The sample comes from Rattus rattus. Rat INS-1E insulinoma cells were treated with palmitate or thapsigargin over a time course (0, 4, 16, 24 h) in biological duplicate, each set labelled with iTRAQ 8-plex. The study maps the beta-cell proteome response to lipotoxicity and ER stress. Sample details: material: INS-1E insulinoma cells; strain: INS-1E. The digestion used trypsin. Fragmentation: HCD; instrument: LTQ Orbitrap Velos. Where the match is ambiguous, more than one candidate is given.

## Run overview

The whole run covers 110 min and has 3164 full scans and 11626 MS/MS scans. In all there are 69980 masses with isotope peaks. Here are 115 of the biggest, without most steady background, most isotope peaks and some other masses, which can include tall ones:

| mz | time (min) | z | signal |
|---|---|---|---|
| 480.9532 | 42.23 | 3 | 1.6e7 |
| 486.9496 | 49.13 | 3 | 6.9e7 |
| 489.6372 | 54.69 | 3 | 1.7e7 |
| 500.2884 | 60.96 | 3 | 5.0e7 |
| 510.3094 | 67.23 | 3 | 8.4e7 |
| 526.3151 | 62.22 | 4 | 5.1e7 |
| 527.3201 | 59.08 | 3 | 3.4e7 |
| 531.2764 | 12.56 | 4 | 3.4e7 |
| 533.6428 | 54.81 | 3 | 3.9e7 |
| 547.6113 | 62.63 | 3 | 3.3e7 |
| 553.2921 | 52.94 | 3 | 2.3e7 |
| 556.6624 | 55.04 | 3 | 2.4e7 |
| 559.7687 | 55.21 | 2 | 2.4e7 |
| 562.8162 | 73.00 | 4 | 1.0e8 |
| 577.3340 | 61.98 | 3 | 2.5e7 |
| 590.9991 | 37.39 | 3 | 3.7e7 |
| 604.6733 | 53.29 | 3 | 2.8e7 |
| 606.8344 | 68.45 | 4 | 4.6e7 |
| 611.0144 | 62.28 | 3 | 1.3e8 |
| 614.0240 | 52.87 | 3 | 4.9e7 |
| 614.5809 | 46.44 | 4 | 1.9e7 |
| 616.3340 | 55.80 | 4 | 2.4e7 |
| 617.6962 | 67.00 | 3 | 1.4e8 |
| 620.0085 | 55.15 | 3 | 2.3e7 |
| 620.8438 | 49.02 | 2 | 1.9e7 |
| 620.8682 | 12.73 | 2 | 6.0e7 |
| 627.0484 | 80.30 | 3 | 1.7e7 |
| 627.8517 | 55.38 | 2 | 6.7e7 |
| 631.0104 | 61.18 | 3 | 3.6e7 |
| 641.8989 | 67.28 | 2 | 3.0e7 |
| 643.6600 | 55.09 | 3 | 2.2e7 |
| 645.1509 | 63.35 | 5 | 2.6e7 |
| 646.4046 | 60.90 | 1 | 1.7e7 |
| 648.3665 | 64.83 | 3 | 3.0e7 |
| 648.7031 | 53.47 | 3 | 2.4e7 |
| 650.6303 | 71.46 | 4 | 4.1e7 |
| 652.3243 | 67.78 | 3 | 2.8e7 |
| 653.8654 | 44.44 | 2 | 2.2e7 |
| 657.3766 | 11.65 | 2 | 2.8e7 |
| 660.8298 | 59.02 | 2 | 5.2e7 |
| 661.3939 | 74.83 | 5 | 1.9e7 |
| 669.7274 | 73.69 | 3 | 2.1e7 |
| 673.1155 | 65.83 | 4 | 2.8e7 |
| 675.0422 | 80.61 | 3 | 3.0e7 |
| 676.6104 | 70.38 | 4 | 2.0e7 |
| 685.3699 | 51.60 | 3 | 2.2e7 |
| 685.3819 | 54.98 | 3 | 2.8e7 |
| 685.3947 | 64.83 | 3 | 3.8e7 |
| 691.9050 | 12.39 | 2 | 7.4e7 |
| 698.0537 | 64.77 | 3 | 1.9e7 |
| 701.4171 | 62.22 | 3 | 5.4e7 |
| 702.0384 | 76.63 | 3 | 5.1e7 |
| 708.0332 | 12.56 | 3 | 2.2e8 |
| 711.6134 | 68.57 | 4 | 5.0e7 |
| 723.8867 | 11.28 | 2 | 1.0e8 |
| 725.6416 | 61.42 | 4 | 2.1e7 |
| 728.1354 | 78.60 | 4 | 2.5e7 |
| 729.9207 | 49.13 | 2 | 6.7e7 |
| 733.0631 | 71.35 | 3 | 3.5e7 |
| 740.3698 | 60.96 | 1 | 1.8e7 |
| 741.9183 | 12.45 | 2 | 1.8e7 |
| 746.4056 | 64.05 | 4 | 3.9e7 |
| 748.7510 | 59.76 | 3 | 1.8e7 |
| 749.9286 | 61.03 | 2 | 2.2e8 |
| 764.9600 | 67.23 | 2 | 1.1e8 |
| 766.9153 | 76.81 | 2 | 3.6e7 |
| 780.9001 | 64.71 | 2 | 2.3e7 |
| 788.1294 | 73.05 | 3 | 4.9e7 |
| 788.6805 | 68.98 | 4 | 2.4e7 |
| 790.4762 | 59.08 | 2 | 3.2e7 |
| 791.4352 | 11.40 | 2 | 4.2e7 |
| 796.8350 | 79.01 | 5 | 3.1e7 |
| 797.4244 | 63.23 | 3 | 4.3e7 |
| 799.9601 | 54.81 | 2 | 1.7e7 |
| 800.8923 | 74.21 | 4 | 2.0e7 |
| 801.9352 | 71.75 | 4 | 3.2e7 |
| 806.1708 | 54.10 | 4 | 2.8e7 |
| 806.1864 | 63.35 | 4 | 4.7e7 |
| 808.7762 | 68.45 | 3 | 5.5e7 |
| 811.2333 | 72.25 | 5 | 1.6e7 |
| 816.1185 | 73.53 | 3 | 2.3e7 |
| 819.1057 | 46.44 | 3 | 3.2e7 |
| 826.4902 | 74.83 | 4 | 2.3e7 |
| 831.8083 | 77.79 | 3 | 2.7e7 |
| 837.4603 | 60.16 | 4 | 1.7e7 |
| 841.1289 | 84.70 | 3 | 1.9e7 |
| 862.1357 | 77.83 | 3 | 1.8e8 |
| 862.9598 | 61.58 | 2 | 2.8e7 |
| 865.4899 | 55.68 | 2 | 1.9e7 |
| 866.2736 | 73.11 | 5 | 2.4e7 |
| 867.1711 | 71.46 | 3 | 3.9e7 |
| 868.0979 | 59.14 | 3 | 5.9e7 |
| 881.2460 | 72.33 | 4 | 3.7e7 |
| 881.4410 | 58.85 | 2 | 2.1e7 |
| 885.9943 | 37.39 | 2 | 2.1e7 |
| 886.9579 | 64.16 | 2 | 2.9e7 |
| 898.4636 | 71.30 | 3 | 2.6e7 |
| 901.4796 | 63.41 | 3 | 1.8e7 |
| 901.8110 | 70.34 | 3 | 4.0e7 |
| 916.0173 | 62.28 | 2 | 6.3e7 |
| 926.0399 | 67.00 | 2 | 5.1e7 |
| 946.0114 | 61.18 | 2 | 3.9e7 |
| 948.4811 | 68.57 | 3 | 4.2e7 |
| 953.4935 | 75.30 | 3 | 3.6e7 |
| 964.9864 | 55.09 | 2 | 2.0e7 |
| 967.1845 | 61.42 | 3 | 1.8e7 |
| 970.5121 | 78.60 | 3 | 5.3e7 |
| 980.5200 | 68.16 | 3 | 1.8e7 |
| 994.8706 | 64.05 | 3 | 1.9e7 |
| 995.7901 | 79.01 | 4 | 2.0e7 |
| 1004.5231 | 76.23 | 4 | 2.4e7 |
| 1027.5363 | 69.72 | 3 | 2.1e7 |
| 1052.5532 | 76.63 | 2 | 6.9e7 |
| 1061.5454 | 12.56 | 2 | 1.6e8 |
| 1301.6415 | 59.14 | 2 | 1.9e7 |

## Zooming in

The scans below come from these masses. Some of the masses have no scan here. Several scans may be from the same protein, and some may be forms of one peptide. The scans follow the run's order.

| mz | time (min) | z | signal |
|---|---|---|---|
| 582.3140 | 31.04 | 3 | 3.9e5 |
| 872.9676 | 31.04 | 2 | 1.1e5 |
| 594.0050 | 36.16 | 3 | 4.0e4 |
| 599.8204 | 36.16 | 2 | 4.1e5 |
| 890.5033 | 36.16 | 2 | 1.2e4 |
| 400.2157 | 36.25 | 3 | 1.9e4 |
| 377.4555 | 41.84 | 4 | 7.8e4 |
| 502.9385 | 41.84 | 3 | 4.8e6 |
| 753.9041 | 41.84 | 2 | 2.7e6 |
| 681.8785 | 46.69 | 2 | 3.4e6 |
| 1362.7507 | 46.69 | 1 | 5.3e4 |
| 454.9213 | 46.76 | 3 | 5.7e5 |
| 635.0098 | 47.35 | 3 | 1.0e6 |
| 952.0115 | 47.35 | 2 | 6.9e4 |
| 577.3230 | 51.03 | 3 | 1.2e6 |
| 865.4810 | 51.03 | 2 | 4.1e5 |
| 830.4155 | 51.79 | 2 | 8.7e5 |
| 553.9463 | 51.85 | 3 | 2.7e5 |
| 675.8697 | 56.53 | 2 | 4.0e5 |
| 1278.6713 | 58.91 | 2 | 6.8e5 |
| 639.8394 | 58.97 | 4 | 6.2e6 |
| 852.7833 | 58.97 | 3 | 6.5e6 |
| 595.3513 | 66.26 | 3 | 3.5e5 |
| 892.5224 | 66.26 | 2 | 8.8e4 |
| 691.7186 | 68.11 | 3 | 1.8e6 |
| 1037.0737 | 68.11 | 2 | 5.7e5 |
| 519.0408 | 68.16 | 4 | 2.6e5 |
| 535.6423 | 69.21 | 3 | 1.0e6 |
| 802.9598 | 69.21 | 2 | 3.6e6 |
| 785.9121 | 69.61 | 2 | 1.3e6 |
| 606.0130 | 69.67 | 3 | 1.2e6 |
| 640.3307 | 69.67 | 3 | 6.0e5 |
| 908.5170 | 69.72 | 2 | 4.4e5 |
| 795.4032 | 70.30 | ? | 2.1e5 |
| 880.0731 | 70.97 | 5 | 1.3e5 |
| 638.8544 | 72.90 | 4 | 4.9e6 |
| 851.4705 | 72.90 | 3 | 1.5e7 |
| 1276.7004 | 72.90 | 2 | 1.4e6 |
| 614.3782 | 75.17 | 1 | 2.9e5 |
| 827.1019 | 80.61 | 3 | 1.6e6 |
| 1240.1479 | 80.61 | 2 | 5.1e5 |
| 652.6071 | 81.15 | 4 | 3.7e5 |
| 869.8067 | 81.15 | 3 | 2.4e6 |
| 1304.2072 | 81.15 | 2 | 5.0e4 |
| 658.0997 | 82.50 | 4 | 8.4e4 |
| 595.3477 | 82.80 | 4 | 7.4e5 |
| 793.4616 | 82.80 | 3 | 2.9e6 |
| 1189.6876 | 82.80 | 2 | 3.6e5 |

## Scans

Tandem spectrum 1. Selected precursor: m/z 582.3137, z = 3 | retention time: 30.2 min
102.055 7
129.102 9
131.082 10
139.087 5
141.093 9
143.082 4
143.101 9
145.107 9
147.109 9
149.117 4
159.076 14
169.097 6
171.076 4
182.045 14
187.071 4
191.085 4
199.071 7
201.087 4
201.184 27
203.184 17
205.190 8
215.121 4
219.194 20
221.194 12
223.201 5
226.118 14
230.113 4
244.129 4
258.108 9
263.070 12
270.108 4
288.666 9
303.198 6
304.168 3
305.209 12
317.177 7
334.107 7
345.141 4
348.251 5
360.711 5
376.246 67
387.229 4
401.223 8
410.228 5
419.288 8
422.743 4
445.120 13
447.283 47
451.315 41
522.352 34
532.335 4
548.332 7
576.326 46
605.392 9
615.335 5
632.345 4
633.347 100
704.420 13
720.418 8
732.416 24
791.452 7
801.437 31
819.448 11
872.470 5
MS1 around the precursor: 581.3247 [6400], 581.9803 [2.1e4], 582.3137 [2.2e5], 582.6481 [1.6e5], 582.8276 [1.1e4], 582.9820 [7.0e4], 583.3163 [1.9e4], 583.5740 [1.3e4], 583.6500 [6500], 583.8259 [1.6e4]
Proposed peptides:
- (itraq8)-AAEGVSAADM(ox)AK(itraq8) - confident, 99%
Interpreted peaks: immonium E (102.06); int(SA-CO) (131.08); int(AA) (143.08); int(SA) (159.08); int(EG) (187.07); int(AE) (201.09); int(GVS-H2O) (226.12); int(SAA) (230.11); int(GVS) (244.13); int(AEG) (258.11); int(DM(ox)) (263.07); tag ion (305.21); int(ADM(ox)) (334.11); int(SAAD) (345.14); a(1) (348.25); b(1) (376.25); a(2) (419.29); b(2) (447.28); y(1) (451.32); y(2) (522.35); a(3) (548.33); b(3) (576.33); y(3)-CH4SO (605.39); b(4)-H2O (615.34); b(4) (633.35); a(5) (704.42); y(4)-CH4SO (720.42); b(5) (732.42); a(6) (791.45); b(6)-H2O (801.44); b(6) (819.45); b(7)-H2O (872.47)

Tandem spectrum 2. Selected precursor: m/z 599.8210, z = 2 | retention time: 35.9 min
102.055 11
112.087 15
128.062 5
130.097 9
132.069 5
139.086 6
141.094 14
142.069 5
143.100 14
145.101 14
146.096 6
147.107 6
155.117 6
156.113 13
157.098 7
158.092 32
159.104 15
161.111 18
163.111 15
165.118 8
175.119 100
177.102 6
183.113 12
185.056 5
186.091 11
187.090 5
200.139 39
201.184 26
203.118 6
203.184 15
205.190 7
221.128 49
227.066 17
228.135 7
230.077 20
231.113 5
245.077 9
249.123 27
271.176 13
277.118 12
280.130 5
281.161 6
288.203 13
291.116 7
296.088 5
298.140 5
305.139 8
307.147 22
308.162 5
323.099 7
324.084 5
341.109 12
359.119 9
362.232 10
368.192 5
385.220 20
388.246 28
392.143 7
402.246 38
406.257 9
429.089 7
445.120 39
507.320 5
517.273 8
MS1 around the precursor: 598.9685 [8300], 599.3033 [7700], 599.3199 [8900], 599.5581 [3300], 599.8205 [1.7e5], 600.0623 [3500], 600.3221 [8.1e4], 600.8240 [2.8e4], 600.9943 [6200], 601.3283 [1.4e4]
Proposed peptides:
- (itraq8)-TFEDNIR - confident, 99%
Interpreted peaks: immonium E (102.06); immonium R-NH3 (112.09); y(1)-NH3 (158.09); y(1) (175.12); y(2)-NH3 (271.18); y(2) (288.20); int(EDN-H2O) (341.11); int(EDN) (359.12); y(3)-NH3 (385.22); int(FED) (392.14); y(3) (402.25); b(1) (406.26); y(4) (517.27)

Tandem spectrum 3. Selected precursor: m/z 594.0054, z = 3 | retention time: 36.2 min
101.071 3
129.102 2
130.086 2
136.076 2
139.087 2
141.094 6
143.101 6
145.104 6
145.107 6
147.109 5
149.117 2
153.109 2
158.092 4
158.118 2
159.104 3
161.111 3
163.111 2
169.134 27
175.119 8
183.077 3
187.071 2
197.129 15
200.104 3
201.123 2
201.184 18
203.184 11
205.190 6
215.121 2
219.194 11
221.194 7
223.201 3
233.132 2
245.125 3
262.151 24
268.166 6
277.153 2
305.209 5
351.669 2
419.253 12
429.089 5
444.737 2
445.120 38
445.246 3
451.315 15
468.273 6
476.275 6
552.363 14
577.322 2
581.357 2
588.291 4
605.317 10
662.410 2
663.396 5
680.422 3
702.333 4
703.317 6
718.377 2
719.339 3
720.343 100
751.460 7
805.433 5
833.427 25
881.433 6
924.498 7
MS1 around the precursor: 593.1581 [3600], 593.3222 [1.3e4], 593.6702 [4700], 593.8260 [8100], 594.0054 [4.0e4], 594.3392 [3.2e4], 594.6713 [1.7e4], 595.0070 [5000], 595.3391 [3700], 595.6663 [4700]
Proposed peptides:
- (itraq8)-NGEDIPVAQTK(itraq8) - confident, 99%
Interpreted peaks: immonium Q (101.07); int(PV-CO) (169.13); int(GE) (187.07); int(PV) (197.13); int(AQ) (200.10); int(PVA) (268.17); tag ion (305.21); b(1) (419.25); y(1) (451.32); b(2) (476.28); y(2) (552.36); a(3) (577.32); b(3)-NH3 (588.29); b(3) (605.32); y(3)-H2O (662.41); y(3)-NH3 (663.40); y(3) (680.42); b(4)-H2O (702.33); b(4)-NH3 (703.32); b(4) (720.34); y(4) (751.46); a(5) (805.43); b(5) (833.43)

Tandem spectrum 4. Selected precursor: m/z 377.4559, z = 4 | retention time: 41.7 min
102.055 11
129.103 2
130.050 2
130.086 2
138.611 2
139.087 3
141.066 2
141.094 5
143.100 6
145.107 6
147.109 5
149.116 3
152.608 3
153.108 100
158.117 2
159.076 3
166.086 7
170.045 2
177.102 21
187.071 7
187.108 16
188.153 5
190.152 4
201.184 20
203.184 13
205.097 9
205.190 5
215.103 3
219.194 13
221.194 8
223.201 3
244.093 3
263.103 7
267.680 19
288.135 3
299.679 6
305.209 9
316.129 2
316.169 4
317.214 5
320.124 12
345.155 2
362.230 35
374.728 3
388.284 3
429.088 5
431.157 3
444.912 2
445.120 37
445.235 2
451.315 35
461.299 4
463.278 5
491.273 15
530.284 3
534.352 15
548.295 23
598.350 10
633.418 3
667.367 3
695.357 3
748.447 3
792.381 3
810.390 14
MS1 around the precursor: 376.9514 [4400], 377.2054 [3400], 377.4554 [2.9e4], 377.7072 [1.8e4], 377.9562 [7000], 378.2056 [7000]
Proposed peptides:
- (itraq8)-GEGFDVM(ox)K(itraq8) - confident, 99%
Interpreted peaks: immonium E (102.06); y(2)-CH4SO²⁺ (267.68); y(2)²⁺ (299.68); tag ion (305.21); int(GFD) (320.12); b(1) (362.23); y(1) (451.32); a(2) (463.28); b(2) (491.27); b(3)-H2O (530.28); y(2)-CH4SO (534.35); b(3) (548.30); y(2) (598.35); y(3)-CH4SO (633.42); a(4) (667.37); b(4) (695.36); y(4)-CH4SO (748.45); b(5)-H2O (792.38); b(5) (810.39)

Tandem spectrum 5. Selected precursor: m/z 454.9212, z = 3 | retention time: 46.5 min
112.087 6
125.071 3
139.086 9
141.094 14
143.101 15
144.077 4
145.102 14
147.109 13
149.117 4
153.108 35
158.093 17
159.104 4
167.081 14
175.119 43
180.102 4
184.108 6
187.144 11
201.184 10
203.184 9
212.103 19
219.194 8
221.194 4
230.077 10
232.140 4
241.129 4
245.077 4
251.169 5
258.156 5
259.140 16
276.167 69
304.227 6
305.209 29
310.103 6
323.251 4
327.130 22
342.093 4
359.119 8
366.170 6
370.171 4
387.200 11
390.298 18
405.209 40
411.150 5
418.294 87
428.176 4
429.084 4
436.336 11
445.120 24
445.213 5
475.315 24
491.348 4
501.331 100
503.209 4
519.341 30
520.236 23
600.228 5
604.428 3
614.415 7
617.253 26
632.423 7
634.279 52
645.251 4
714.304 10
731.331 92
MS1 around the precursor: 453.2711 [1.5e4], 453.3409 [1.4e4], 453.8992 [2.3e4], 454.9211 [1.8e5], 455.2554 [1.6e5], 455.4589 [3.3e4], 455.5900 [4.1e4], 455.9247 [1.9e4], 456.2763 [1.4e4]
Proposed peptides:
- (itraq8)-ITLPNDETR - confident, 99%
Interpreted peaks: immonium R-NH3 (112.09); y(1)-NH3 (158.09); y(1) (175.12); int(PN-CO) (184.11); int(PN) (212.10); int(ND) (230.08); int(DE) (245.08); y(2)-H2O (258.16); y(2)-NH3 (259.14); y(2) (276.17); tag ion (305.21); int(PND) (327.13); int(NDE) (359.12); y(6)²⁺ (366.17); y(3)-H2O (387.20); a(1) (390.30); y(3) (405.21); b(1) (418.29); a(2) (491.35); b(2)-H2O (501.33); y(4)-NH3 (503.21); b(2) (519.34); y(4) (520.24); a(3) (604.43); b(3)-H2O (614.42); y(5)-NH3 (617.25); b(3) (632.42); y(5) (634.28); y(6)-NH3 (714.30); y(6) (731.33)

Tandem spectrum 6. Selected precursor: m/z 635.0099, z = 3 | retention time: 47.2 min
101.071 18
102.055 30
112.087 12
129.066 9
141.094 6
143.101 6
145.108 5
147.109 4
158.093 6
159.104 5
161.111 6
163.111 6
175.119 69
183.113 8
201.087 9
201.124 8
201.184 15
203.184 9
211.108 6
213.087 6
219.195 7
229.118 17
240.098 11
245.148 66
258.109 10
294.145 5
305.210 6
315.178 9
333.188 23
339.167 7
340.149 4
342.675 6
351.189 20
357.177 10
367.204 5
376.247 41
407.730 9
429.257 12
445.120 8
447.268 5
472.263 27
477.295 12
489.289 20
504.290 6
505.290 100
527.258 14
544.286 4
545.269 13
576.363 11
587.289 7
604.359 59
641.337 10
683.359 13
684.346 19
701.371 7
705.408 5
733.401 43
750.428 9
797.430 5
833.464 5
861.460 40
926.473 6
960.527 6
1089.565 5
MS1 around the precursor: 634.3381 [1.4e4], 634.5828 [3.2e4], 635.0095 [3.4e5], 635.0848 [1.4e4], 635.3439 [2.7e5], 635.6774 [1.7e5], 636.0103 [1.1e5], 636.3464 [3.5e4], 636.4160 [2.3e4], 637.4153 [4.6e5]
Proposed peptides:
- (itraq8)-AEVEQVELPDGTRR - confident, 99%
Interpreted peaks: immonium Q (101.07); immonium E (102.06); immonium R-NH3 (112.09); y(1)-NH3 (158.09); y(1) (175.12); int(EV-CO) (201.12); int(EV-H2O) (211.11); int(PD) (213.09); int(EV) (229.12); int(EQ-H2O) (240.10); y(4)²⁺ (245.15); int(EQ) (258.11); y(5)-NH3²⁺ (294.15); tag ion (305.21); int(GTR) (315.18); int(VEQ-H2O) (339.17); y(6)-NH3²⁺ (342.68); y(6)²⁺ (351.19); int(VEQ) (357.18); b(1) (376.25); y(7)²⁺ (407.73); a(2) (477.30); y(4) (489.29); b(2) (505.29); int(PDGTR) (527.26); a(3) (576.36); y(5)-NH3 (587.29); b(3) (604.36); y(11)-H2O²⁺ (641.34); y(6)-H2O (683.36); y(6)-NH3 (684.35); y(6) (701.37); a(4) (705.41); b(4) (733.40); y(7)-NH3 (797.43); a(5) (833.46); b(5) (861.46); y(8)-NH3 (926.47); b(6) (960.53); b(7) (1089.57)

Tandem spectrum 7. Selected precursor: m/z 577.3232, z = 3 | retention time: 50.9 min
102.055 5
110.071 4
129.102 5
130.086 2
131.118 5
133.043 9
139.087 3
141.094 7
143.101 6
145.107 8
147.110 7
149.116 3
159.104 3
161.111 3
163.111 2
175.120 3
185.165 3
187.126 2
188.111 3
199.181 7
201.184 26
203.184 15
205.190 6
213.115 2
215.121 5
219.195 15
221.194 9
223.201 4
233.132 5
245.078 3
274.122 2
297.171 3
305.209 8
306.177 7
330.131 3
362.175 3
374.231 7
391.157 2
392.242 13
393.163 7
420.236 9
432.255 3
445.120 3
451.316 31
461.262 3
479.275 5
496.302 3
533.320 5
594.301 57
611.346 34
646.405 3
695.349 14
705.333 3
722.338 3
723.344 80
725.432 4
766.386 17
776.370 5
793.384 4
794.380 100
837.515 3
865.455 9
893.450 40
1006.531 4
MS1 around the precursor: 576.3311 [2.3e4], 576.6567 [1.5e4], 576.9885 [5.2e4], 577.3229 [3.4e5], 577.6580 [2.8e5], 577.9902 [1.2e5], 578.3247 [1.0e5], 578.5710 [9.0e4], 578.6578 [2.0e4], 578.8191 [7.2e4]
Proposed peptides:
- (itraq8)-SSDEAVILC(cam)K(itraq8) - confident, 99%
Interpreted peaks: immonium E (102.06); immonium C(cam) (133.04); int(DE) (245.08); int(LC(cam)) (274.12); tag ion (305.21); y(2)²⁺ (306.18); b(1) (392.24); y(1) (451.32); b(2)-H2O (461.26); b(2) (479.28); b(3) (594.30); y(2) (611.35); a(4) (695.35); b(4)-H2O (705.33); b(4) (723.34); a(5) (766.39); b(5)-H2O (776.37); b(5) (794.38); y(4) (837.52); a(6) (865.46); b(6) (893.45); b(7) (1006.53)

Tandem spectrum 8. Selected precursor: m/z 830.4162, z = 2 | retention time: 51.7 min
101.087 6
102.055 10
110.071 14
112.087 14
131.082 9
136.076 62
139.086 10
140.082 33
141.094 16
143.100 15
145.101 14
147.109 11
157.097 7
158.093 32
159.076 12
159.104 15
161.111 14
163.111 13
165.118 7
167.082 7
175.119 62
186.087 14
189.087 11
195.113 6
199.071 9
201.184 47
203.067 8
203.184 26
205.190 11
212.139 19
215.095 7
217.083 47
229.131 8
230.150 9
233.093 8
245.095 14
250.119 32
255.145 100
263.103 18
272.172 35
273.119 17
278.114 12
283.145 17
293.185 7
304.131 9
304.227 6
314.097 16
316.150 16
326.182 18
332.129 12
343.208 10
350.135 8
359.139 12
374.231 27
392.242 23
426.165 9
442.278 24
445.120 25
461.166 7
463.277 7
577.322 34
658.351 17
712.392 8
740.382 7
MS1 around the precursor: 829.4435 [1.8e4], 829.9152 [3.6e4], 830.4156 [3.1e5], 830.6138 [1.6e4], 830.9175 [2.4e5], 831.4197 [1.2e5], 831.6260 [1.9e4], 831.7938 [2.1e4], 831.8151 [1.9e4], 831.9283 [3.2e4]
Proposed peptides:
- (itraq8)-SANYFDSEVAPR - confident, 99%
Interpreted peaks: immonium E (102.06); immonium R-NH3 (112.09); immonium Y (136.08); y(1)-NH3 (158.09); y(1) (175.12); y(2)-NH3 (255.15); y(2) (272.17); int(SEV) (316.15); y(3)-NH3 (326.18); int(FDS-H2O) (332.13); y(3) (343.21); int(FDS) (350.14); b(1) (392.24); int(YFD) (426.17); y(4) (442.28); b(2) (463.28); b(3) (577.32); y(6) (658.35); a(4) (712.39); b(4) (740.38)

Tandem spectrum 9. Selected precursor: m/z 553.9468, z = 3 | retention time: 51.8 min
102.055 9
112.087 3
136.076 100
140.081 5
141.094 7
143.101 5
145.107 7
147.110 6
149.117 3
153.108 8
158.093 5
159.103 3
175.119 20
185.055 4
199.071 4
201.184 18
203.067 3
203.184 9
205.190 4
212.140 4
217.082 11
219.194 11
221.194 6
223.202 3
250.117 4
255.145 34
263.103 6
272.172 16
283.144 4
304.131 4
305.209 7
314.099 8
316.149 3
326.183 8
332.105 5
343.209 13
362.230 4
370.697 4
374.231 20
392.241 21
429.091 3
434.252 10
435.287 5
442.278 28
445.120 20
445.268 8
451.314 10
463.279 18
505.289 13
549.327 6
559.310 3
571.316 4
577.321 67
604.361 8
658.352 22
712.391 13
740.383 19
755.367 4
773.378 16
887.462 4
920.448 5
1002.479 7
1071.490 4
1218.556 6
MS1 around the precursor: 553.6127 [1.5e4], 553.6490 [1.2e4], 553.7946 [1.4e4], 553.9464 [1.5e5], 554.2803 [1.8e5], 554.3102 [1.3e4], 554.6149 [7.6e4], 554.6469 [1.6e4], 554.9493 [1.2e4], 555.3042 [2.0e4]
Same neutral mass as scan 8, at another charge and at about the same time. Recurring here: scan 8's b(2), b(3), b(4), y(1), y(2), y(3), y(4) and y(6).
Proposed peptides:
- (itraq8)-SANYFDSEVAPR - confident, 99%
Interpreted peaks: immonium E (102.06); immonium R-NH3 (112.09); immonium Y (136.08); y(1)-NH3 (158.09); y(1) (175.12); int(DS-H2O) (185.06); int(SE-H2O) (199.07); int(DS) (203.07); int(SE) (217.08); y(2)-NH3 (255.15); int(FD) (263.10); y(2) (272.17); tag ion (305.21); int(DSE-H2O) (314.10); int(SEV) (316.15); y(3)-NH3 (326.18); int(DSE) (332.11); y(3) (343.21); b(1) (392.24); a(2) (435.29); y(4) (442.28); b(2)-H2O (445.27); b(2) (463.28); a(3) (549.33); b(3)-H2O (559.31); y(5) (571.32); b(3) (577.32); y(6) (658.35); a(4) (712.39); b(4) (740.38); y(7)-H2O (755.37); y(7) (773.38); b(5) (887.46); y(8) (920.45); b(6) (1002.48); b(7)-H2O (1071.49); b(8) (1218.56)

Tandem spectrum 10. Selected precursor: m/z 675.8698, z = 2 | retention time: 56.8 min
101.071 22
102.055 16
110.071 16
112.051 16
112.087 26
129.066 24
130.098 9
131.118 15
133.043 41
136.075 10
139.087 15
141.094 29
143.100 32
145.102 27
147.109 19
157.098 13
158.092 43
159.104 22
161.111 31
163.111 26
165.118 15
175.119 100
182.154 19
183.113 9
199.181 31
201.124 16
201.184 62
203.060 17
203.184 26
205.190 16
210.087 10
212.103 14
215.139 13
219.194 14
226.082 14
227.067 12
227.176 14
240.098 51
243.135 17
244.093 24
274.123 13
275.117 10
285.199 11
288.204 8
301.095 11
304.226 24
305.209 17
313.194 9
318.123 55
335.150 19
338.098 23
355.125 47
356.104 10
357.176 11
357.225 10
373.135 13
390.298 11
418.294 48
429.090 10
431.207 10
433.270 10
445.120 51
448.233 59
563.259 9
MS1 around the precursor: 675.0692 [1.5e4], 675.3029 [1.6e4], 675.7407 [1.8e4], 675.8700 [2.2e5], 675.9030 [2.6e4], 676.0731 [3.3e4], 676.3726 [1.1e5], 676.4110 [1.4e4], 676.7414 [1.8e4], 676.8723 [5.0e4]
Proposed peptides:
- (itraq8)-LIEQDLC(cam)R - tentative, 50%
- (itraq8)-LLEQDLC(cam)R - tentative, 50%
I/L variants: identical fragment masses.
Interpreted peaks (top candidate): immonium Q (101.07); immonium E (102.06); immonium R-NH3 (112.09); immonium C(cam) (133.04); y(1)-NH3 (158.09); y(1) (175.12); tag ion (305.21); y(2)-NH3 (318.12); y(2) (335.15); int(EQD-H2O) (355.13); int(QDL) (357.18); int(EQD) (373.14); a(1) (390.30); b(1) (418.29); y(3)-NH3 (431.21); y(3) (448.23); y(4) (563.26)

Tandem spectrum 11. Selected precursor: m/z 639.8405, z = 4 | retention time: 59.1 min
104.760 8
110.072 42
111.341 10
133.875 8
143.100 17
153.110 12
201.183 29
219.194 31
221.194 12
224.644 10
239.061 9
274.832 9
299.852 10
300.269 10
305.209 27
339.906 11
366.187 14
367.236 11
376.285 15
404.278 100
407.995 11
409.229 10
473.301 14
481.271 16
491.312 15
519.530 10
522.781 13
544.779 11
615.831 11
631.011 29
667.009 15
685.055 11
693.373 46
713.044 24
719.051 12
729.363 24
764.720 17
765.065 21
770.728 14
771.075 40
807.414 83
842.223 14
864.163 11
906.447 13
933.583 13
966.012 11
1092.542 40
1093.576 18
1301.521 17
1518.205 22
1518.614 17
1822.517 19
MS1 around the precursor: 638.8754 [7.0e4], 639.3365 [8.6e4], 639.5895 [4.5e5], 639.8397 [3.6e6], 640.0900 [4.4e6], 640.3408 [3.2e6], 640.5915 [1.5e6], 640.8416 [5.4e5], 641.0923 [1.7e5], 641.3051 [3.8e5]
Proposed peptides:
- (itraq8)-VSSDNVADLHDK(itraq8)YTSSIP - fairly confident, 90%
Interpreted peaks: immonium H (110.07); tag ion (305.21); a(1) (376.29); b(1) (404.28); b(2)-H2O (473.30); b(2) (491.31); b(4) (693.37); b(11)²⁺ (729.36); b(5) (807.41); b(8) (1092.54)

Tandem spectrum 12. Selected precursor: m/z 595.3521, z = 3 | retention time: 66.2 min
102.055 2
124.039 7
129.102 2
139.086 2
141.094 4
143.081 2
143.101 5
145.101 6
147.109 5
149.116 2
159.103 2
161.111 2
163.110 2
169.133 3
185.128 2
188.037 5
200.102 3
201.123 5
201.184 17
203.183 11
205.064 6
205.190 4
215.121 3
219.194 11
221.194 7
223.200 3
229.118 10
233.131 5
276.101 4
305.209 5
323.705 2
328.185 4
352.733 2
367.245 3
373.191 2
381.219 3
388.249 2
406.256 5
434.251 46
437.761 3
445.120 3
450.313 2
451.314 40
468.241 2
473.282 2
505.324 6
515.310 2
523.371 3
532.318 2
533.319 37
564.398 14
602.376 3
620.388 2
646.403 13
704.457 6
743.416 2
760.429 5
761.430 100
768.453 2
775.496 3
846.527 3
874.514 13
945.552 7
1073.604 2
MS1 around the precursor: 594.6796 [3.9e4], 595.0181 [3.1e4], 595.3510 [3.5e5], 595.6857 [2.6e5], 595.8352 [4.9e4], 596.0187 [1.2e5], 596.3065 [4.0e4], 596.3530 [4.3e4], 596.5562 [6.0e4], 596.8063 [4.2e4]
Proposed peptides:
- (itraq8)-EVLDIAAGM(ox)IK(itraq8) - confident, 99%
Interpreted peaks: immonium E (102.06); int(AA) (143.08); int(IA) (185.13); int(AAG) (200.10); int(LD-CO) (201.12); int(GM(ox)) (205.06); int(LD) (229.12); int(AGM(ox)) (276.10); tag ion (305.21); int(VLD) (328.19); a(1) (406.26); b(1) (434.25); y(1) (451.31); a(2) (505.32); b(2)-H2O (515.31); b(2) (533.32); y(2) (564.40); b(3) (646.40); y(4)-CH4SO (704.46); b(4)-H2O (743.42); b(4) (761.43); y(4) (768.45); y(5)-CH4SO (775.50); a(5) (846.53); b(5) (874.51); b(6) (945.55); b(8) (1073.60)

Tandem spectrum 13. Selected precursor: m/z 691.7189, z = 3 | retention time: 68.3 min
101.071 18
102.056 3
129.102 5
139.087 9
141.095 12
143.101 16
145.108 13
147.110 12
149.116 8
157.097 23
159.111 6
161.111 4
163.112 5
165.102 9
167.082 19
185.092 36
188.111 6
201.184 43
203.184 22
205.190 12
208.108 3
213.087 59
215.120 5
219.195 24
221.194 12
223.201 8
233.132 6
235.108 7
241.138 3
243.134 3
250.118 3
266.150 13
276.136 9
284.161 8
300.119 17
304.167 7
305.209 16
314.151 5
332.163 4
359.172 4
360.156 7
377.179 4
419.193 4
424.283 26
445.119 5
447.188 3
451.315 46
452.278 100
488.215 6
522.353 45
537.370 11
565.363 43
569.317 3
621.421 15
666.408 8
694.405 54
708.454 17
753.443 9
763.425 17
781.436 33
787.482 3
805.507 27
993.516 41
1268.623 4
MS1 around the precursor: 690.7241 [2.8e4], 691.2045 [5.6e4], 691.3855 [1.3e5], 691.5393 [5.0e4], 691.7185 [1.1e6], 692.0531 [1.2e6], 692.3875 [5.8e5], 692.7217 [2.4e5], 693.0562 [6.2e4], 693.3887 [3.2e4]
Proposed peptides:
- (itraq8)-FLESPDFQPSVAK(itraq8) - confident, 99%
Interpreted peaks: immonium Q (101.07); immonium E (102.06); int(SP-CO) (157.10); int(SP-H2O) (167.08); int(SP) (185.09); int(PD) (213.09); int(LE) (243.13); int(PSV-H2O) (266.15); int(FQ) (276.14); int(PSV) (284.16); int(SPD) (300.12); tag ion (305.21); int(PDF) (360.16); a(1) (424.28); int(SPDF) (447.19); y(1) (451.32); b(1) (452.28); int(PDFQ) (488.22); y(2) (522.35); a(2) (537.37); b(2) (565.36); y(3) (621.42); a(3) (666.41); b(3) (694.41); y(4) (708.45); a(4) (753.44); b(4)-H2O (763.43); b(4) (781.44); y(5) (805.51); b(6) (993.52)

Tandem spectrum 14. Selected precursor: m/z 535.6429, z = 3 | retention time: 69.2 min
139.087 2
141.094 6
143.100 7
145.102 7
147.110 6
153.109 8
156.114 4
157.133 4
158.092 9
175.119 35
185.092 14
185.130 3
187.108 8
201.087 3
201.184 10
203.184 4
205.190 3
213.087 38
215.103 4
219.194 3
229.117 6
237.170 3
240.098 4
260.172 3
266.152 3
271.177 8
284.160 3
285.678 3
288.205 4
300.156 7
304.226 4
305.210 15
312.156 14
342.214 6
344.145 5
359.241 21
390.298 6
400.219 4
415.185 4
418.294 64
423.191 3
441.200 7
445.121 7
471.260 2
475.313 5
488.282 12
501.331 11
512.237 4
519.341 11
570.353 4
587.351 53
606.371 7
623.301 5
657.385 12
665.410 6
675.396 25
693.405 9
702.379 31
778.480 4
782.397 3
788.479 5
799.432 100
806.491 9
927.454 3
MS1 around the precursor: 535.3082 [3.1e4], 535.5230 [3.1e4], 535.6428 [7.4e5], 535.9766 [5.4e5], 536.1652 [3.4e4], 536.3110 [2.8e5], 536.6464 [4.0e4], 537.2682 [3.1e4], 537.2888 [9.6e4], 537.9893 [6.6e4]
Proposed peptides:
- (itraq8)-LTSSLPDVEALR - confident, 99%
Interpreted peaks: int(AL-CO) (157.13); y(1)-NH3 (158.09); y(1) (175.12); int(PD-CO) (185.09); int(AL) (185.13); int(DV-CO) (187.11); int(EA) (201.09); int(PD) (213.09); int(DV) (215.10); int(VE) (229.12); y(2)-NH3 (271.18); y(2) (288.21); int(VEA) (300.16); tag ion (305.21); int(PDV) (312.16); y(3)-NH3 (342.21); int(DVE) (344.15); y(3) (359.24); a(1) (390.30); y(7)²⁺ (400.22); int(DVEA) (415.19); b(1) (418.29); int(PDVE) (441.20); y(4)-NH3 (471.26); y(4) (488.28); b(2)-H2O (501.33); int(PDVEA) (512.24); b(2) (519.34); y(5) (587.35); b(3) (606.37); a(4) (665.41); b(4)-H2O (675.40); b(4) (693.41); y(6) (702.38); y(7)-NH3 (782.40); b(5)-H2O (788.48); y(7) (799.43); b(5) (806.49)

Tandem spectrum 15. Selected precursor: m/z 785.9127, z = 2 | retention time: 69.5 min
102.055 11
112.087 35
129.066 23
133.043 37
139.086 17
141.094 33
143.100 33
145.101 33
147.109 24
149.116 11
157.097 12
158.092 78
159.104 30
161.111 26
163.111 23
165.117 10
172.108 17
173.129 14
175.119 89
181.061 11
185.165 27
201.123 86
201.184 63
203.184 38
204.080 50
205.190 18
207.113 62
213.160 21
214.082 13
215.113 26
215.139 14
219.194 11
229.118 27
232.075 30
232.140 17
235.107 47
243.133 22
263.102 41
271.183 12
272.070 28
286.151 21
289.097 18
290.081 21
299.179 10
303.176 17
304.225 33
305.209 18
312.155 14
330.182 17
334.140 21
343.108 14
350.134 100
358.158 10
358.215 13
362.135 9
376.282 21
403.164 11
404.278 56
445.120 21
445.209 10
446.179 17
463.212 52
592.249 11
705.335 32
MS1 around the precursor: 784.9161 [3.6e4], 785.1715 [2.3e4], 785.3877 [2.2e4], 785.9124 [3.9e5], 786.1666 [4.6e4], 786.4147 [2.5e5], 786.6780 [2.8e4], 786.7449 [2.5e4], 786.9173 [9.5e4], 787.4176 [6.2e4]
Proposed peptides:
- (itraq8)-VLSFDIEC(cam)AGR - confident, 99%
Interpreted peaks: immonium E (102.06); immonium R-NH3 (112.09); immonium C(cam) (133.04); y(1)-NH3 (158.09); y(1) (175.12); y(2)-NH3 (215.11); y(2) (232.14); y(3)-NH3 (286.15); int(C(cam)AG) (289.10); y(3) (303.18); tag ion (305.21); int(SFD) (350.13); int(DIE) (358.16); a(1) (376.28); int(IEC(cam)) (403.16); b(1) (404.28); y(4)-NH3 (446.18); y(4) (463.21); y(5) (592.25); y(6) (705.34)

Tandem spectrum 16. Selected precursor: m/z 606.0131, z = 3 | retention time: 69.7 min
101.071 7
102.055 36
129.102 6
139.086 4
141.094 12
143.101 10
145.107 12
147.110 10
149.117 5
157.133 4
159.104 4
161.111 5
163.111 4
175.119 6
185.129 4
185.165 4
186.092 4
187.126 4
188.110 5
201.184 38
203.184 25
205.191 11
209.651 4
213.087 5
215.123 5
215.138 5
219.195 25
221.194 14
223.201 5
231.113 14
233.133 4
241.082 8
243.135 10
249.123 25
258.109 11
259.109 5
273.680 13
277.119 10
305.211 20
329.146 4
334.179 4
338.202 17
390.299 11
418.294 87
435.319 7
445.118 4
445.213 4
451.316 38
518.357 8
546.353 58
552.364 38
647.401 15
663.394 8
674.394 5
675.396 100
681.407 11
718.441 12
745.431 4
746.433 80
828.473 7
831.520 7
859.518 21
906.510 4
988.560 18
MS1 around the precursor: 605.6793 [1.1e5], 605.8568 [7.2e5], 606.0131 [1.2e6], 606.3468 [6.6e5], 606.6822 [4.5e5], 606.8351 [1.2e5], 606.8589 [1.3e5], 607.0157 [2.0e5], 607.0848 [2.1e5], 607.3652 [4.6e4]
Proposed peptides:
- (itraq8)-LQEALEFETK(itraq8) - confident, 99%
Interpreted peaks: immonium Q (101.07); immonium E (102.06); int(AL-CO) (157.13); int(AL) (185.13); int(LE-CO) (215.14); int(LE) (243.14); int(EF-CO) (249.12); int(QE) (258.11); int(EF-H2O) (259.11); int(EF) (277.12); tag ion (305.21); int(QEA) (329.15); a(1) (390.30); b(1) (418.29); y(1) (451.32); a(2) (518.36); b(2) (546.35); y(2) (552.36); a(3) (647.40); y(3)-H2O (663.39); b(3) (675.40); y(3) (681.41); a(4) (718.44); b(4) (746.43); y(4) (828.47); a(5) (831.52); b(5) (859.52); b(6) (988.56)

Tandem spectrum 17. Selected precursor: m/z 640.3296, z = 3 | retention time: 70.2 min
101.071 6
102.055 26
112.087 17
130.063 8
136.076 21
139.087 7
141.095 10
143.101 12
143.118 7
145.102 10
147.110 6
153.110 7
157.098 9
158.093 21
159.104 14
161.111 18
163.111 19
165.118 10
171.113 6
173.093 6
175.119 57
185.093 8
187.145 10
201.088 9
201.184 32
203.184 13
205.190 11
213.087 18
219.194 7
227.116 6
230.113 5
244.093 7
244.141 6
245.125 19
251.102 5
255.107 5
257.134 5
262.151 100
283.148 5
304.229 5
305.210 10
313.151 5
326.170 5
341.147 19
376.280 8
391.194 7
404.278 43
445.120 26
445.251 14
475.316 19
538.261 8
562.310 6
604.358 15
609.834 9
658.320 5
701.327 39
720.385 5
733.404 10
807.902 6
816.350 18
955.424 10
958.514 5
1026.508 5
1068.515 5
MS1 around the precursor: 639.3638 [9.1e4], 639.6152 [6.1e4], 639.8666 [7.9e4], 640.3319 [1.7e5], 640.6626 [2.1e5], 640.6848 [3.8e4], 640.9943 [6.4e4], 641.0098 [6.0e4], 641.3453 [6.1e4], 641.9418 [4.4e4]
Proposed peptides:
- (itraq8)-VAEETIRDYFESR - confident, 99%
Interpreted peaks: immonium E (102.06); immonium R-NH3 (112.09); immonium Y (136.08); y(1)-NH3 (158.09); int(AE-CO) (173.09); y(1) (175.12); int(AE) (201.09); y(2)-H2O (244.14); y(2)-NH3 (245.13); y(2) (262.15); tag ion (305.21); a(1) (376.28); y(3) (391.19); b(1) (404.28); b(2) (475.32); y(4) (538.26); b(3) (604.36); b(8)²⁺ (609.83); y(10)²⁺ (658.32); y(5) (701.33); b(4) (733.40); y(6) (816.35); y(7)-NH3 (955.42); y(8)-NH3 (1068.52)

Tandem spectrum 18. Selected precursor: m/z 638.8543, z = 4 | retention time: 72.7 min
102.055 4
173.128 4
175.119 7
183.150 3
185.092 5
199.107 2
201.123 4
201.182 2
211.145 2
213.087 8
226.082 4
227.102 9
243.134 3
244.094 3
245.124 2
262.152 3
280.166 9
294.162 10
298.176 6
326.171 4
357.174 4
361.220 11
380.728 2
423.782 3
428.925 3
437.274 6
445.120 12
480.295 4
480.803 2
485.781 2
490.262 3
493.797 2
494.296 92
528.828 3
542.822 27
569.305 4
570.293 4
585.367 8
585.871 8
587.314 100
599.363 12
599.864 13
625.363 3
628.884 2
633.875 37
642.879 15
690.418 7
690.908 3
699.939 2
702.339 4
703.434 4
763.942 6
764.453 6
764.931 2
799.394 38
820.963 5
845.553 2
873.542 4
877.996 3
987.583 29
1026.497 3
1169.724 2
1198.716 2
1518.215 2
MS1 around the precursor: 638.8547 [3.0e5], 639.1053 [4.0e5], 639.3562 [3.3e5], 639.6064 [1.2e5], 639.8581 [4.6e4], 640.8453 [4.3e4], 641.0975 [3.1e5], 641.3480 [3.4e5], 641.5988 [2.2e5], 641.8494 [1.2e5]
Proposed peptides:
- (itraq8)-RLEGLNPLSLENLPDPEVSR - confident, 99%
Interpreted peaks: immonium E (102.06); int(LS-CO) (173.13); y(1) (175.12); int(PL-CO) (183.15); int(PD-CO) (185.09); int(PE-CO) (199.11); int(LS) (201.12); int(PL) (211.15); int(PD) (213.09); int(EN-H2O) (226.08); int(PE) (227.10); int(LE) (243.13); int(EN) (244.09); y(2)-NH3 (245.12); y(2) (262.15); int(PLS-H2O) (280.17); y(5)²⁺ (294.16); int(PLS) (298.18); int(LPD) (326.17); int(LEN) (357.17); y(3) (361.22); b(4)²⁺ (380.73); b(5)²⁺ (437.27); b(6)-NH3²⁺ (485.78); y(4) (490.26); b(6)²⁺ (494.30); b(7)²⁺ (542.82); y(5)-H2O (569.31); y(5)-NH3 (570.29); y(5) (587.31); b(8)²⁺ (599.36); b(8)²⁺+i (599.86); b(9)-H2O²⁺ (633.88); b(9)²⁺ (642.88); b(10)-H2O²⁺ (690.42); b(10)-NH3²⁺ (690.91); y(6) (702.34); b(3) (703.43); b(11)²⁺ (763.94); b(11)²⁺+i (764.45); y(7) (799.39); b(12)²⁺ (820.96); a(5) (845.55); b(5) (873.54); b(6) (987.58)

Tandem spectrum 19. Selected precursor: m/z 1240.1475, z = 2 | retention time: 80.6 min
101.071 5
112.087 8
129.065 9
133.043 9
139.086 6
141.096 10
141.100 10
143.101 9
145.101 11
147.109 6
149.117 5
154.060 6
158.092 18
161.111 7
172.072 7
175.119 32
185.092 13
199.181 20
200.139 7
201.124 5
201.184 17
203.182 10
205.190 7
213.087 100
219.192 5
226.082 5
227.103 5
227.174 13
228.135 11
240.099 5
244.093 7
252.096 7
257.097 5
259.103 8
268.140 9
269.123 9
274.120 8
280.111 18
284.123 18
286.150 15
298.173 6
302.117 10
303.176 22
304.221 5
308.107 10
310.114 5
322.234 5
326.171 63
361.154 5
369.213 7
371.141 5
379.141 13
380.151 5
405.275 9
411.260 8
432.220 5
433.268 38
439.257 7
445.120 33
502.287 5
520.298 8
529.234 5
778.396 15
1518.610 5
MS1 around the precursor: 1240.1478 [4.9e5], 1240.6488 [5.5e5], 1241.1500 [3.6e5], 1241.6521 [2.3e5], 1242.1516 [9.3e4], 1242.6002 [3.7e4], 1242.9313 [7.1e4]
Proposed peptides:
- (itraq8)-QSSGNLLC(cam)FAPDLIINEQR - fairly confident, 90%
Interpreted peaks: immonium Q (101.07); immonium R-NH3 (112.09); immonium C(cam) (133.04); y(1)-NH3 (158.09); y(1) (175.12); int(SGN) (259.10); int(APD) (284.12); y(2)-NH3 (286.15); y(2) (303.18); int(PDL) (326.17); int(C(cam)FA) (379.14); a(1) (405.28); y(3) (432.22); b(1) (433.27); int(PDLI) (439.26); b(2)-H2O (502.29); b(2) (520.30); y(4)-NH3 (529.23); b(5) (778.40)

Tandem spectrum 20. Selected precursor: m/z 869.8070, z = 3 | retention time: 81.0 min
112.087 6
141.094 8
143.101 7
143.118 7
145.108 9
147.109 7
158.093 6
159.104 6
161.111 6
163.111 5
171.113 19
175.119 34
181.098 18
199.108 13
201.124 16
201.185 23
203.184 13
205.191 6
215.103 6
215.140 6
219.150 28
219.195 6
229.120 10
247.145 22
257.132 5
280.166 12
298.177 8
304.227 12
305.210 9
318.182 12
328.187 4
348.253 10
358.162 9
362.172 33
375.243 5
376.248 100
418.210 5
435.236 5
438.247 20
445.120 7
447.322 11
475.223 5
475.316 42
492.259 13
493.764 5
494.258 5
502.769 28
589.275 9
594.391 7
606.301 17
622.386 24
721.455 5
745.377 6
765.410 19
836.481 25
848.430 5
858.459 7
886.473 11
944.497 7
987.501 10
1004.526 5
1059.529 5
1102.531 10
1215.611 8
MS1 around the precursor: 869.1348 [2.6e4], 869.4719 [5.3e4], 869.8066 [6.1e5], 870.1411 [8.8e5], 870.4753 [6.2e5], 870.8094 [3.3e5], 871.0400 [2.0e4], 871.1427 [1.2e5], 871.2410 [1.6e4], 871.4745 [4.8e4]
Proposed peptides:
- (itraq8)-AVFVDLEPTVIDEIRNGPYR - confident, 99%
Interpreted peaks: immonium R-NH3 (112.09); y(1)-NH3 (158.09); int(PT-CO) (171.11); y(1) (175.12); int(PT-H2O) (181.10); int(PT) (199.11); int(TV) (201.12); int(VD) (215.10); int(VF-CO) (219.15); int(DL) (229.12); int(VF) (247.15); int(PTV-H2O) (280.17); int(PTV) (298.18); tag ion (305.21); int(VDL) (328.19); a(1) (348.25); int(DLE) (358.16); int(FVD) (362.17); b(1) (376.25); y(3)-NH3 (418.21); y(3) (435.24); y(7)²⁺ (438.25); a(2) (447.32); y(4)-NH3 (475.22); b(2) (475.32); y(4) (492.26); y(8)-H2O²⁺ (493.76); y(8)-NH3²⁺ (494.26); y(8)²⁺ (502.77); y(5)-NH3 (589.28); a(3) (594.39); y(5) (606.30); b(3) (622.39); b(4) (721.46); y(6)-NH3 (745.38); y(13)²⁺ (765.41); b(5) (836.48); y(7)-NH3 (858.46); y(15)²⁺ (886.47); y(8)-NH3 (987.50); y(8) (1004.53); y(9)-NH3 (1102.53); y(10)-NH3 (1215.61)

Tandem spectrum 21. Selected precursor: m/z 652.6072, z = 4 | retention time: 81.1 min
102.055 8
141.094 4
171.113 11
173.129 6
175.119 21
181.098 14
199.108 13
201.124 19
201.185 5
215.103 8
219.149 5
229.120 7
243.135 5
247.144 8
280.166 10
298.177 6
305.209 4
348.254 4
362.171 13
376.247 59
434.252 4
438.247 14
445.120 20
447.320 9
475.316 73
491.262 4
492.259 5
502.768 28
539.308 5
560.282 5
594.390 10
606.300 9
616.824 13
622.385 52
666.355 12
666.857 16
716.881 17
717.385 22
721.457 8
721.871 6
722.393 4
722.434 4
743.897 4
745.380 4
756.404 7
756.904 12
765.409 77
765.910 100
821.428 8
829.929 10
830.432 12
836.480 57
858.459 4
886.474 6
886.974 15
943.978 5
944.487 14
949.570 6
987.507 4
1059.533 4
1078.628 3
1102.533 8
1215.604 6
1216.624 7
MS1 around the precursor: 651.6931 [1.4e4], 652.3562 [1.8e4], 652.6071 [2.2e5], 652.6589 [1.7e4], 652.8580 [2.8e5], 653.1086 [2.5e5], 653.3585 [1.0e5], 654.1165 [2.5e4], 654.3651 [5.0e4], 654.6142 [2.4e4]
The same neutral mass as scan 20, in a different charge state and at about the same time. Recurring here: scan 20's b(5), y(1), y(4), y(5), y(7)²⁺, y(8)²⁺, y(13)²⁺ and y(15)²⁺.
Proposed peptides:
- (itraq8)-AVFVDLEPTVIDEIRNGPYR - confident, 99%
Interpreted peaks: immonium E (102.06); int(PT-CO) (171.11); int(TV-CO) (173.13); y(1) (175.12); int(PT-H2O) (181.10); int(PT) (199.11); int(TV) (201.12); int(VD) (215.10); int(VF-CO) (219.15); int(DL) (229.12); int(LE) (243.14); int(VF) (247.14); int(PTV-H2O) (280.17); int(PTV) (298.18); tag ion (305.21); a(1) (348.25); int(FVD) (362.17); b(1) (376.25); y(7)²⁺ (438.25); a(2) (447.32); b(2) (475.32); y(4) (492.26); y(8)²⁺ (502.77); y(9)²⁺ (560.28); a(3) (594.39); y(5) (606.30); y(10)²⁺ (616.82); b(3) (622.39); y(11)²⁺ (666.36); y(11)²⁺+i (666.86); y(12)²⁺ (716.88); y(12)²⁺+i (717.39); b(4) (721.46); y(6)-NH3 (745.38); y(13)-H2O²⁺ (756.40); y(13)-H2O²⁺+i (756.90); y(13)²⁺ (765.41); y(13)²⁺+i (765.91); y(14)²⁺ (829.93); y(14)²⁺+i (830.43); b(5) (836.48); y(7)-NH3 (858.46); y(15)²⁺ (886.47); y(16)²⁺ (943.98); b(6) (949.57); y(8)-NH3 (987.51); y(9)-NH3 (1102.53); y(10)-NH3 (1215.60); y(10)-NH3+i (1216.62)

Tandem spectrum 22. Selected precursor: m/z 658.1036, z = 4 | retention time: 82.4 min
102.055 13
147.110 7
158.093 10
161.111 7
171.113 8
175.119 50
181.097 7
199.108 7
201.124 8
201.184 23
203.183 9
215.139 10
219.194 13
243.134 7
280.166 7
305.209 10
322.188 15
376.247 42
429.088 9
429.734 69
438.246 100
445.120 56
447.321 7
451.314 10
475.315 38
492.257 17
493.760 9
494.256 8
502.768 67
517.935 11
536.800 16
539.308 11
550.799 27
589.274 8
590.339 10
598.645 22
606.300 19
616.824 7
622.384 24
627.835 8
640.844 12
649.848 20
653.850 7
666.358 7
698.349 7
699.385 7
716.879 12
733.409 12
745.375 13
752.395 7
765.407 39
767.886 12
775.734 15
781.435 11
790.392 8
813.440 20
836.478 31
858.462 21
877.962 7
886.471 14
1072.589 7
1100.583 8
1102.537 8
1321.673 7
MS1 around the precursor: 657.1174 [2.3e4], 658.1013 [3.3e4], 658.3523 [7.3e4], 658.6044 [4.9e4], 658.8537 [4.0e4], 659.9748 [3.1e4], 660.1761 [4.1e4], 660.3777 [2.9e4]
Compared with scan 21, this peptide measures about 21.99 Da heavier. Recurring here: scan 21's y(5), y(7)²⁺, y(8)²⁺, y(10)²⁺, y(11)²⁺, y(12)²⁺, y(13)²⁺ and y(15)²⁺. Shifted by that mass: that scan's b(5) to 858.46.
Proposed peptides:
- (itraq8)-AVFVDLEPTVIDEIRNGPYR with a sodium ion in place of a proton (+21.982 Da) (unlocalised) - fairly confident, 90%
Interpreted peaks: immonium E (102.06); y(1)-NH3 (158.09); int(PT-CO) (171.11); y(1) (175.12); int(PT-H2O) (181.10); int(PT) (199.11); int(TV) (201.12); int(LE-CO) (215.14); int(LE) (243.13); tag ion (305.21); b(1) (376.25); y(7)-NH3²⁺ (429.73); y(7)²⁺ (438.25); a(2) (447.32); b(2) (475.32); y(4) (492.26); y(8)-H2O²⁺ (493.76); y(8)-NH3²⁺ (494.26); y(8)²⁺ (502.77); y(5)-NH3 (589.27); y(5) (606.30); y(10)²⁺ (616.82); b(3) (622.38); precursor-NH3⁴⁺ (653.85); y(11)²⁺ (666.36); y(12)²⁺ (716.88); y(6)-NH3 (745.38); y(13)²⁺ (765.41); b(5) (858.46); y(15)-NH3²⁺ (877.96); y(15)²⁺ (886.47); a(7) (1072.59); b(7) (1100.58); y(9)-NH3 (1102.54)

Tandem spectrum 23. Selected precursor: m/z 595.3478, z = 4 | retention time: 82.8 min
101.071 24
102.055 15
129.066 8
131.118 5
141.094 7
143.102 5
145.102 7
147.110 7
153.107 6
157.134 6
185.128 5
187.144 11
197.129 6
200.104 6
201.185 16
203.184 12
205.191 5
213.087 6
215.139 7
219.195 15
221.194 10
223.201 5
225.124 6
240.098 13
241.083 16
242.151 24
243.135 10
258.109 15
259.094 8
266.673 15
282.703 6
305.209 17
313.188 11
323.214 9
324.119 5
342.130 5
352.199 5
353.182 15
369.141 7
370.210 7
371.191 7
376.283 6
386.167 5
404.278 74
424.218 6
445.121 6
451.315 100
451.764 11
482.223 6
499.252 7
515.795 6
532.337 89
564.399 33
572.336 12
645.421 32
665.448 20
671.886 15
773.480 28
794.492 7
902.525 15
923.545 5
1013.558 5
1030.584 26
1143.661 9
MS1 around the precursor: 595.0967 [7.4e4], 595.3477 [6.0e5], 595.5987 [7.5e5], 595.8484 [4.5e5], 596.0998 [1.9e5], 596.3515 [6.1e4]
Proposed peptides:
- (itraq8)-VQLQEQLQALEETLK(itraq8) - confident, 99%
Interpreted peaks: immonium Q (101.07); immonium E (102.06); int(AL-CO) (157.13); int(AL) (185.13); int(TL-CO) (187.14); int(TL-H2O) (197.13); int(QA) (200.10); int(TL) (215.14); int(LE-H2O) (225.12); int(QE-H2O) (240.10); int(EE-H2O) (241.08); int(QL) (242.15); int(LE) (243.14); int(QE) (258.11); int(EE) (259.09); y(2)²⁺ (282.70); tag ion (305.21); int(LQA) (313.19); int(LQE-H2O) (353.18); int(QLQ) (370.21); int(LQE) (371.19); a(1) (376.28); int(QEQ) (386.17); b(1) (404.28); y(1) (451.32); int(QLQE) (499.25); b(2) (532.34); y(2) (564.40); b(3) (645.42); y(3) (665.45); b(4) (773.48); y(4) (794.49); b(5) (902.53); y(5) (923.55); b(6)-NH3 (1013.56); b(6) (1030.58); b(7) (1143.66)

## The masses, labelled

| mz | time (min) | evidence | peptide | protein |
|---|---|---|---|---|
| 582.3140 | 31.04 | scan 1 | (itraq8)-AAEGVSAADM(ox)AK(itraq8) | Rbm28 |
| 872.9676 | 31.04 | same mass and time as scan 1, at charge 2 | (itraq8)-AAEGVSAADM(ox)AK(itraq8) | Rbm28 |
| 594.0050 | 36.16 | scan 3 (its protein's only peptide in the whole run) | (itraq8)-NGEDIPVAQTK(itraq8) | Ptprk (rests on one peptide) |
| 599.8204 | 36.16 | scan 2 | (itraq8)-TFEDNIR | Crnkl1 |
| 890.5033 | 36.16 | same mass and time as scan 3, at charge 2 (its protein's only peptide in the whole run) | (itraq8)-NGEDIPVAQTK(itraq8) | Ptprk (rests on one peptide) |
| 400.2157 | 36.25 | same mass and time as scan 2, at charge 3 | (itraq8)-TFEDNIR | Crnkl1 |
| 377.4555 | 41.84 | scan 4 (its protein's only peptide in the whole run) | (itraq8)-GEGFDVM(ox)K(itraq8) | Drg2 (rests on one peptide) |
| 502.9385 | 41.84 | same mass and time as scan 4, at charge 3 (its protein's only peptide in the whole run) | (itraq8)-GEGFDVM(ox)K(itraq8) | Drg2 (rests on one peptide) |
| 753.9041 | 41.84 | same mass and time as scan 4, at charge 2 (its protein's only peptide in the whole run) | (itraq8)-GEGFDVM(ox)K(itraq8) | Drg2 (rests on one peptide) |
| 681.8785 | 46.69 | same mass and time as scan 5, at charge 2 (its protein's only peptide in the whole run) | (itraq8)-ITLPNDETR | Ube4b (rests on one peptide) |
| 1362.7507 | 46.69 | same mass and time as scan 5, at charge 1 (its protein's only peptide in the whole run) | (itraq8)-ITLPNDETR | Ube4b (rests on one peptide) |
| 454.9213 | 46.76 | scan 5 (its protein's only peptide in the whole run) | (itraq8)-ITLPNDETR | Ube4b (rests on one peptide) |
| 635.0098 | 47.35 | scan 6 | (itraq8)-AEVEQVELPDGTRR | Rbm28 |
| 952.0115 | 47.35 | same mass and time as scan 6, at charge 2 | (itraq8)-AEVEQVELPDGTRR | Rbm28 |
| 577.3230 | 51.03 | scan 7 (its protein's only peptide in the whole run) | (itraq8)-SSDEAVILC(cam)K(itraq8) | Psmd13 (rests on one peptide) |
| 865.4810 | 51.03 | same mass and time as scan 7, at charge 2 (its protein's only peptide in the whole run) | (itraq8)-SSDEAVILC(cam)K(itraq8) | Psmd13 (rests on one peptide) |
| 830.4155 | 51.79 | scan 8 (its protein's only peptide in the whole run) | (itraq8)-SANYFDSEVAPR | Ndst1 (rests on one peptide) |
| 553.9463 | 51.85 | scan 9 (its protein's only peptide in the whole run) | (itraq8)-SANYFDSEVAPR | Ndst1 (rests on one peptide) |
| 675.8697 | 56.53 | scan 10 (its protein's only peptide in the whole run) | (itraq8)-LIEQDLC(cam)R (I or L uncertain) | Fbxo11 (rests on one peptide) |
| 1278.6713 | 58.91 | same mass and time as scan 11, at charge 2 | (itraq8)-VSSDNVADLHDK(itraq8)YTSSIP | Psmb5 |
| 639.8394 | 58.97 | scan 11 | (itraq8)-VSSDNVADLHDK(itraq8)YTSSIP | Psmb5 |
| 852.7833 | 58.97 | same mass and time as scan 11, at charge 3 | (itraq8)-VSSDNVADLHDK(itraq8)YTSSIP | Psmb5 |
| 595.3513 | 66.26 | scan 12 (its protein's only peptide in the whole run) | (itraq8)-EVLDIAAGM(ox)IK(itraq8) | Metap1 (rests on one peptide) |
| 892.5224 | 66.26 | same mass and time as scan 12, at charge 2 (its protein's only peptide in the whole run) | (itraq8)-EVLDIAAGM(ox)IK(itraq8) | Metap1 (rests on one peptide) |
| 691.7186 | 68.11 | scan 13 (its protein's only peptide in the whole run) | (itraq8)-FLESPDFQPSVAK(itraq8) | Ppp2r5b (rests on one peptide) |
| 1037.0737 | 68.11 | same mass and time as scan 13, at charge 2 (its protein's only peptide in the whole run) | (itraq8)-FLESPDFQPSVAK(itraq8) | Ppp2r5b (rests on one peptide) |
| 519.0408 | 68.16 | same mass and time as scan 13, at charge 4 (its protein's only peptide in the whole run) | (itraq8)-FLESPDFQPSVAK(itraq8) | Ppp2r5b (rests on one peptide) |
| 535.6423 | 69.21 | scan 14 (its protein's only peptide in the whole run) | (itraq8)-LTSSLPDVEALR | Herc4 (rests on one peptide) |
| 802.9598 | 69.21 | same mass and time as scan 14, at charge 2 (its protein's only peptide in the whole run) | (itraq8)-LTSSLPDVEALR | Herc4 (rests on one peptide) |
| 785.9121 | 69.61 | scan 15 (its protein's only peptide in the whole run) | (itraq8)-VLSFDIEC(cam)AGR | Pold1 (rests on one peptide) |
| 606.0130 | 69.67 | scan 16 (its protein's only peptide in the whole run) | (itraq8)-LQEALEFETK(itraq8) | Dach1 (rests on one peptide) |
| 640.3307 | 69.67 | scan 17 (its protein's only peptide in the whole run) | (itraq8)-VAEETIRDYFESR | Mphosph8 (rests on one peptide) |
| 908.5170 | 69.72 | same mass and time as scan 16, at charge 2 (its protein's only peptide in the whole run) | (itraq8)-LQEALEFETK(itraq8) | Dach1 (rests on one peptide) |
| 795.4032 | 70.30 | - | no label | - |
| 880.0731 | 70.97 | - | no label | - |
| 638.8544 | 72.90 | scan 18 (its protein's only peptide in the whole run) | (itraq8)-RLEGLNPLSLENLPDPEVSR | Ccdc86 (rests on one peptide) |
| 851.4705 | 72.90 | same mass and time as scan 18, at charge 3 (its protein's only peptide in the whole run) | (itraq8)-RLEGLNPLSLENLPDPEVSR | Ccdc86 (rests on one peptide) |
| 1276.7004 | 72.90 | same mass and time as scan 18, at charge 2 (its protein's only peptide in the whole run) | (itraq8)-RLEGLNPLSLENLPDPEVSR | Ccdc86 (rests on one peptide) |
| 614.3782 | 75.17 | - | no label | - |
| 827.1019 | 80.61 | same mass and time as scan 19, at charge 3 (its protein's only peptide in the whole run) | (itraq8)-QSSGNLLC(cam)FAPDLIINEQR | Nr3c1 (rests on one peptide) |
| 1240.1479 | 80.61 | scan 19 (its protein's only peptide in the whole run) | (itraq8)-QSSGNLLC(cam)FAPDLIINEQR | Nr3c1 (rests on one peptide) |
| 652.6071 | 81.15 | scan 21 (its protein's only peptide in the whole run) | (itraq8)-AVFVDLEPTVIDEIRNGPYR | Tuba4a (rests on one peptide) |
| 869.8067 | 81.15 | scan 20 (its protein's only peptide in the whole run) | (itraq8)-AVFVDLEPTVIDEIRNGPYR | Tuba4a (rests on one peptide) |
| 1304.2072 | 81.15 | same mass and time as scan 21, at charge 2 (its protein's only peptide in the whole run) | (itraq8)-AVFVDLEPTVIDEIRNGPYR | Tuba4a (rests on one peptide) |
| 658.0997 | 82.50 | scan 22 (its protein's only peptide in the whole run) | (itraq8)-AVFVDLEPTVIDEIRNGPYR plus a sodium ion in place of a proton (+21.982 Da), site not determined | Tuba4a (rests on one peptide) |
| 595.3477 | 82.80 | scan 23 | (itraq8)-VQLQEQLQALEETLK(itraq8) | Numa1 |
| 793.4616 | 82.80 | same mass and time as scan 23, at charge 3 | (itraq8)-VQLQEQLQALEETLK(itraq8) | Numa1 |
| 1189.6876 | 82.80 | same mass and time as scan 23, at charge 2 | (itraq8)-VQLQEQLQALEETLK(itraq8) | Numa1 |

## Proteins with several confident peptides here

- Scans 1 and 6: 2 peptides of RNA binding motif protein 28 (Rbm28, D4A5K7, Rattus norvegicus). These scans cover residues 429-440 and 628-641 of its 734 residues.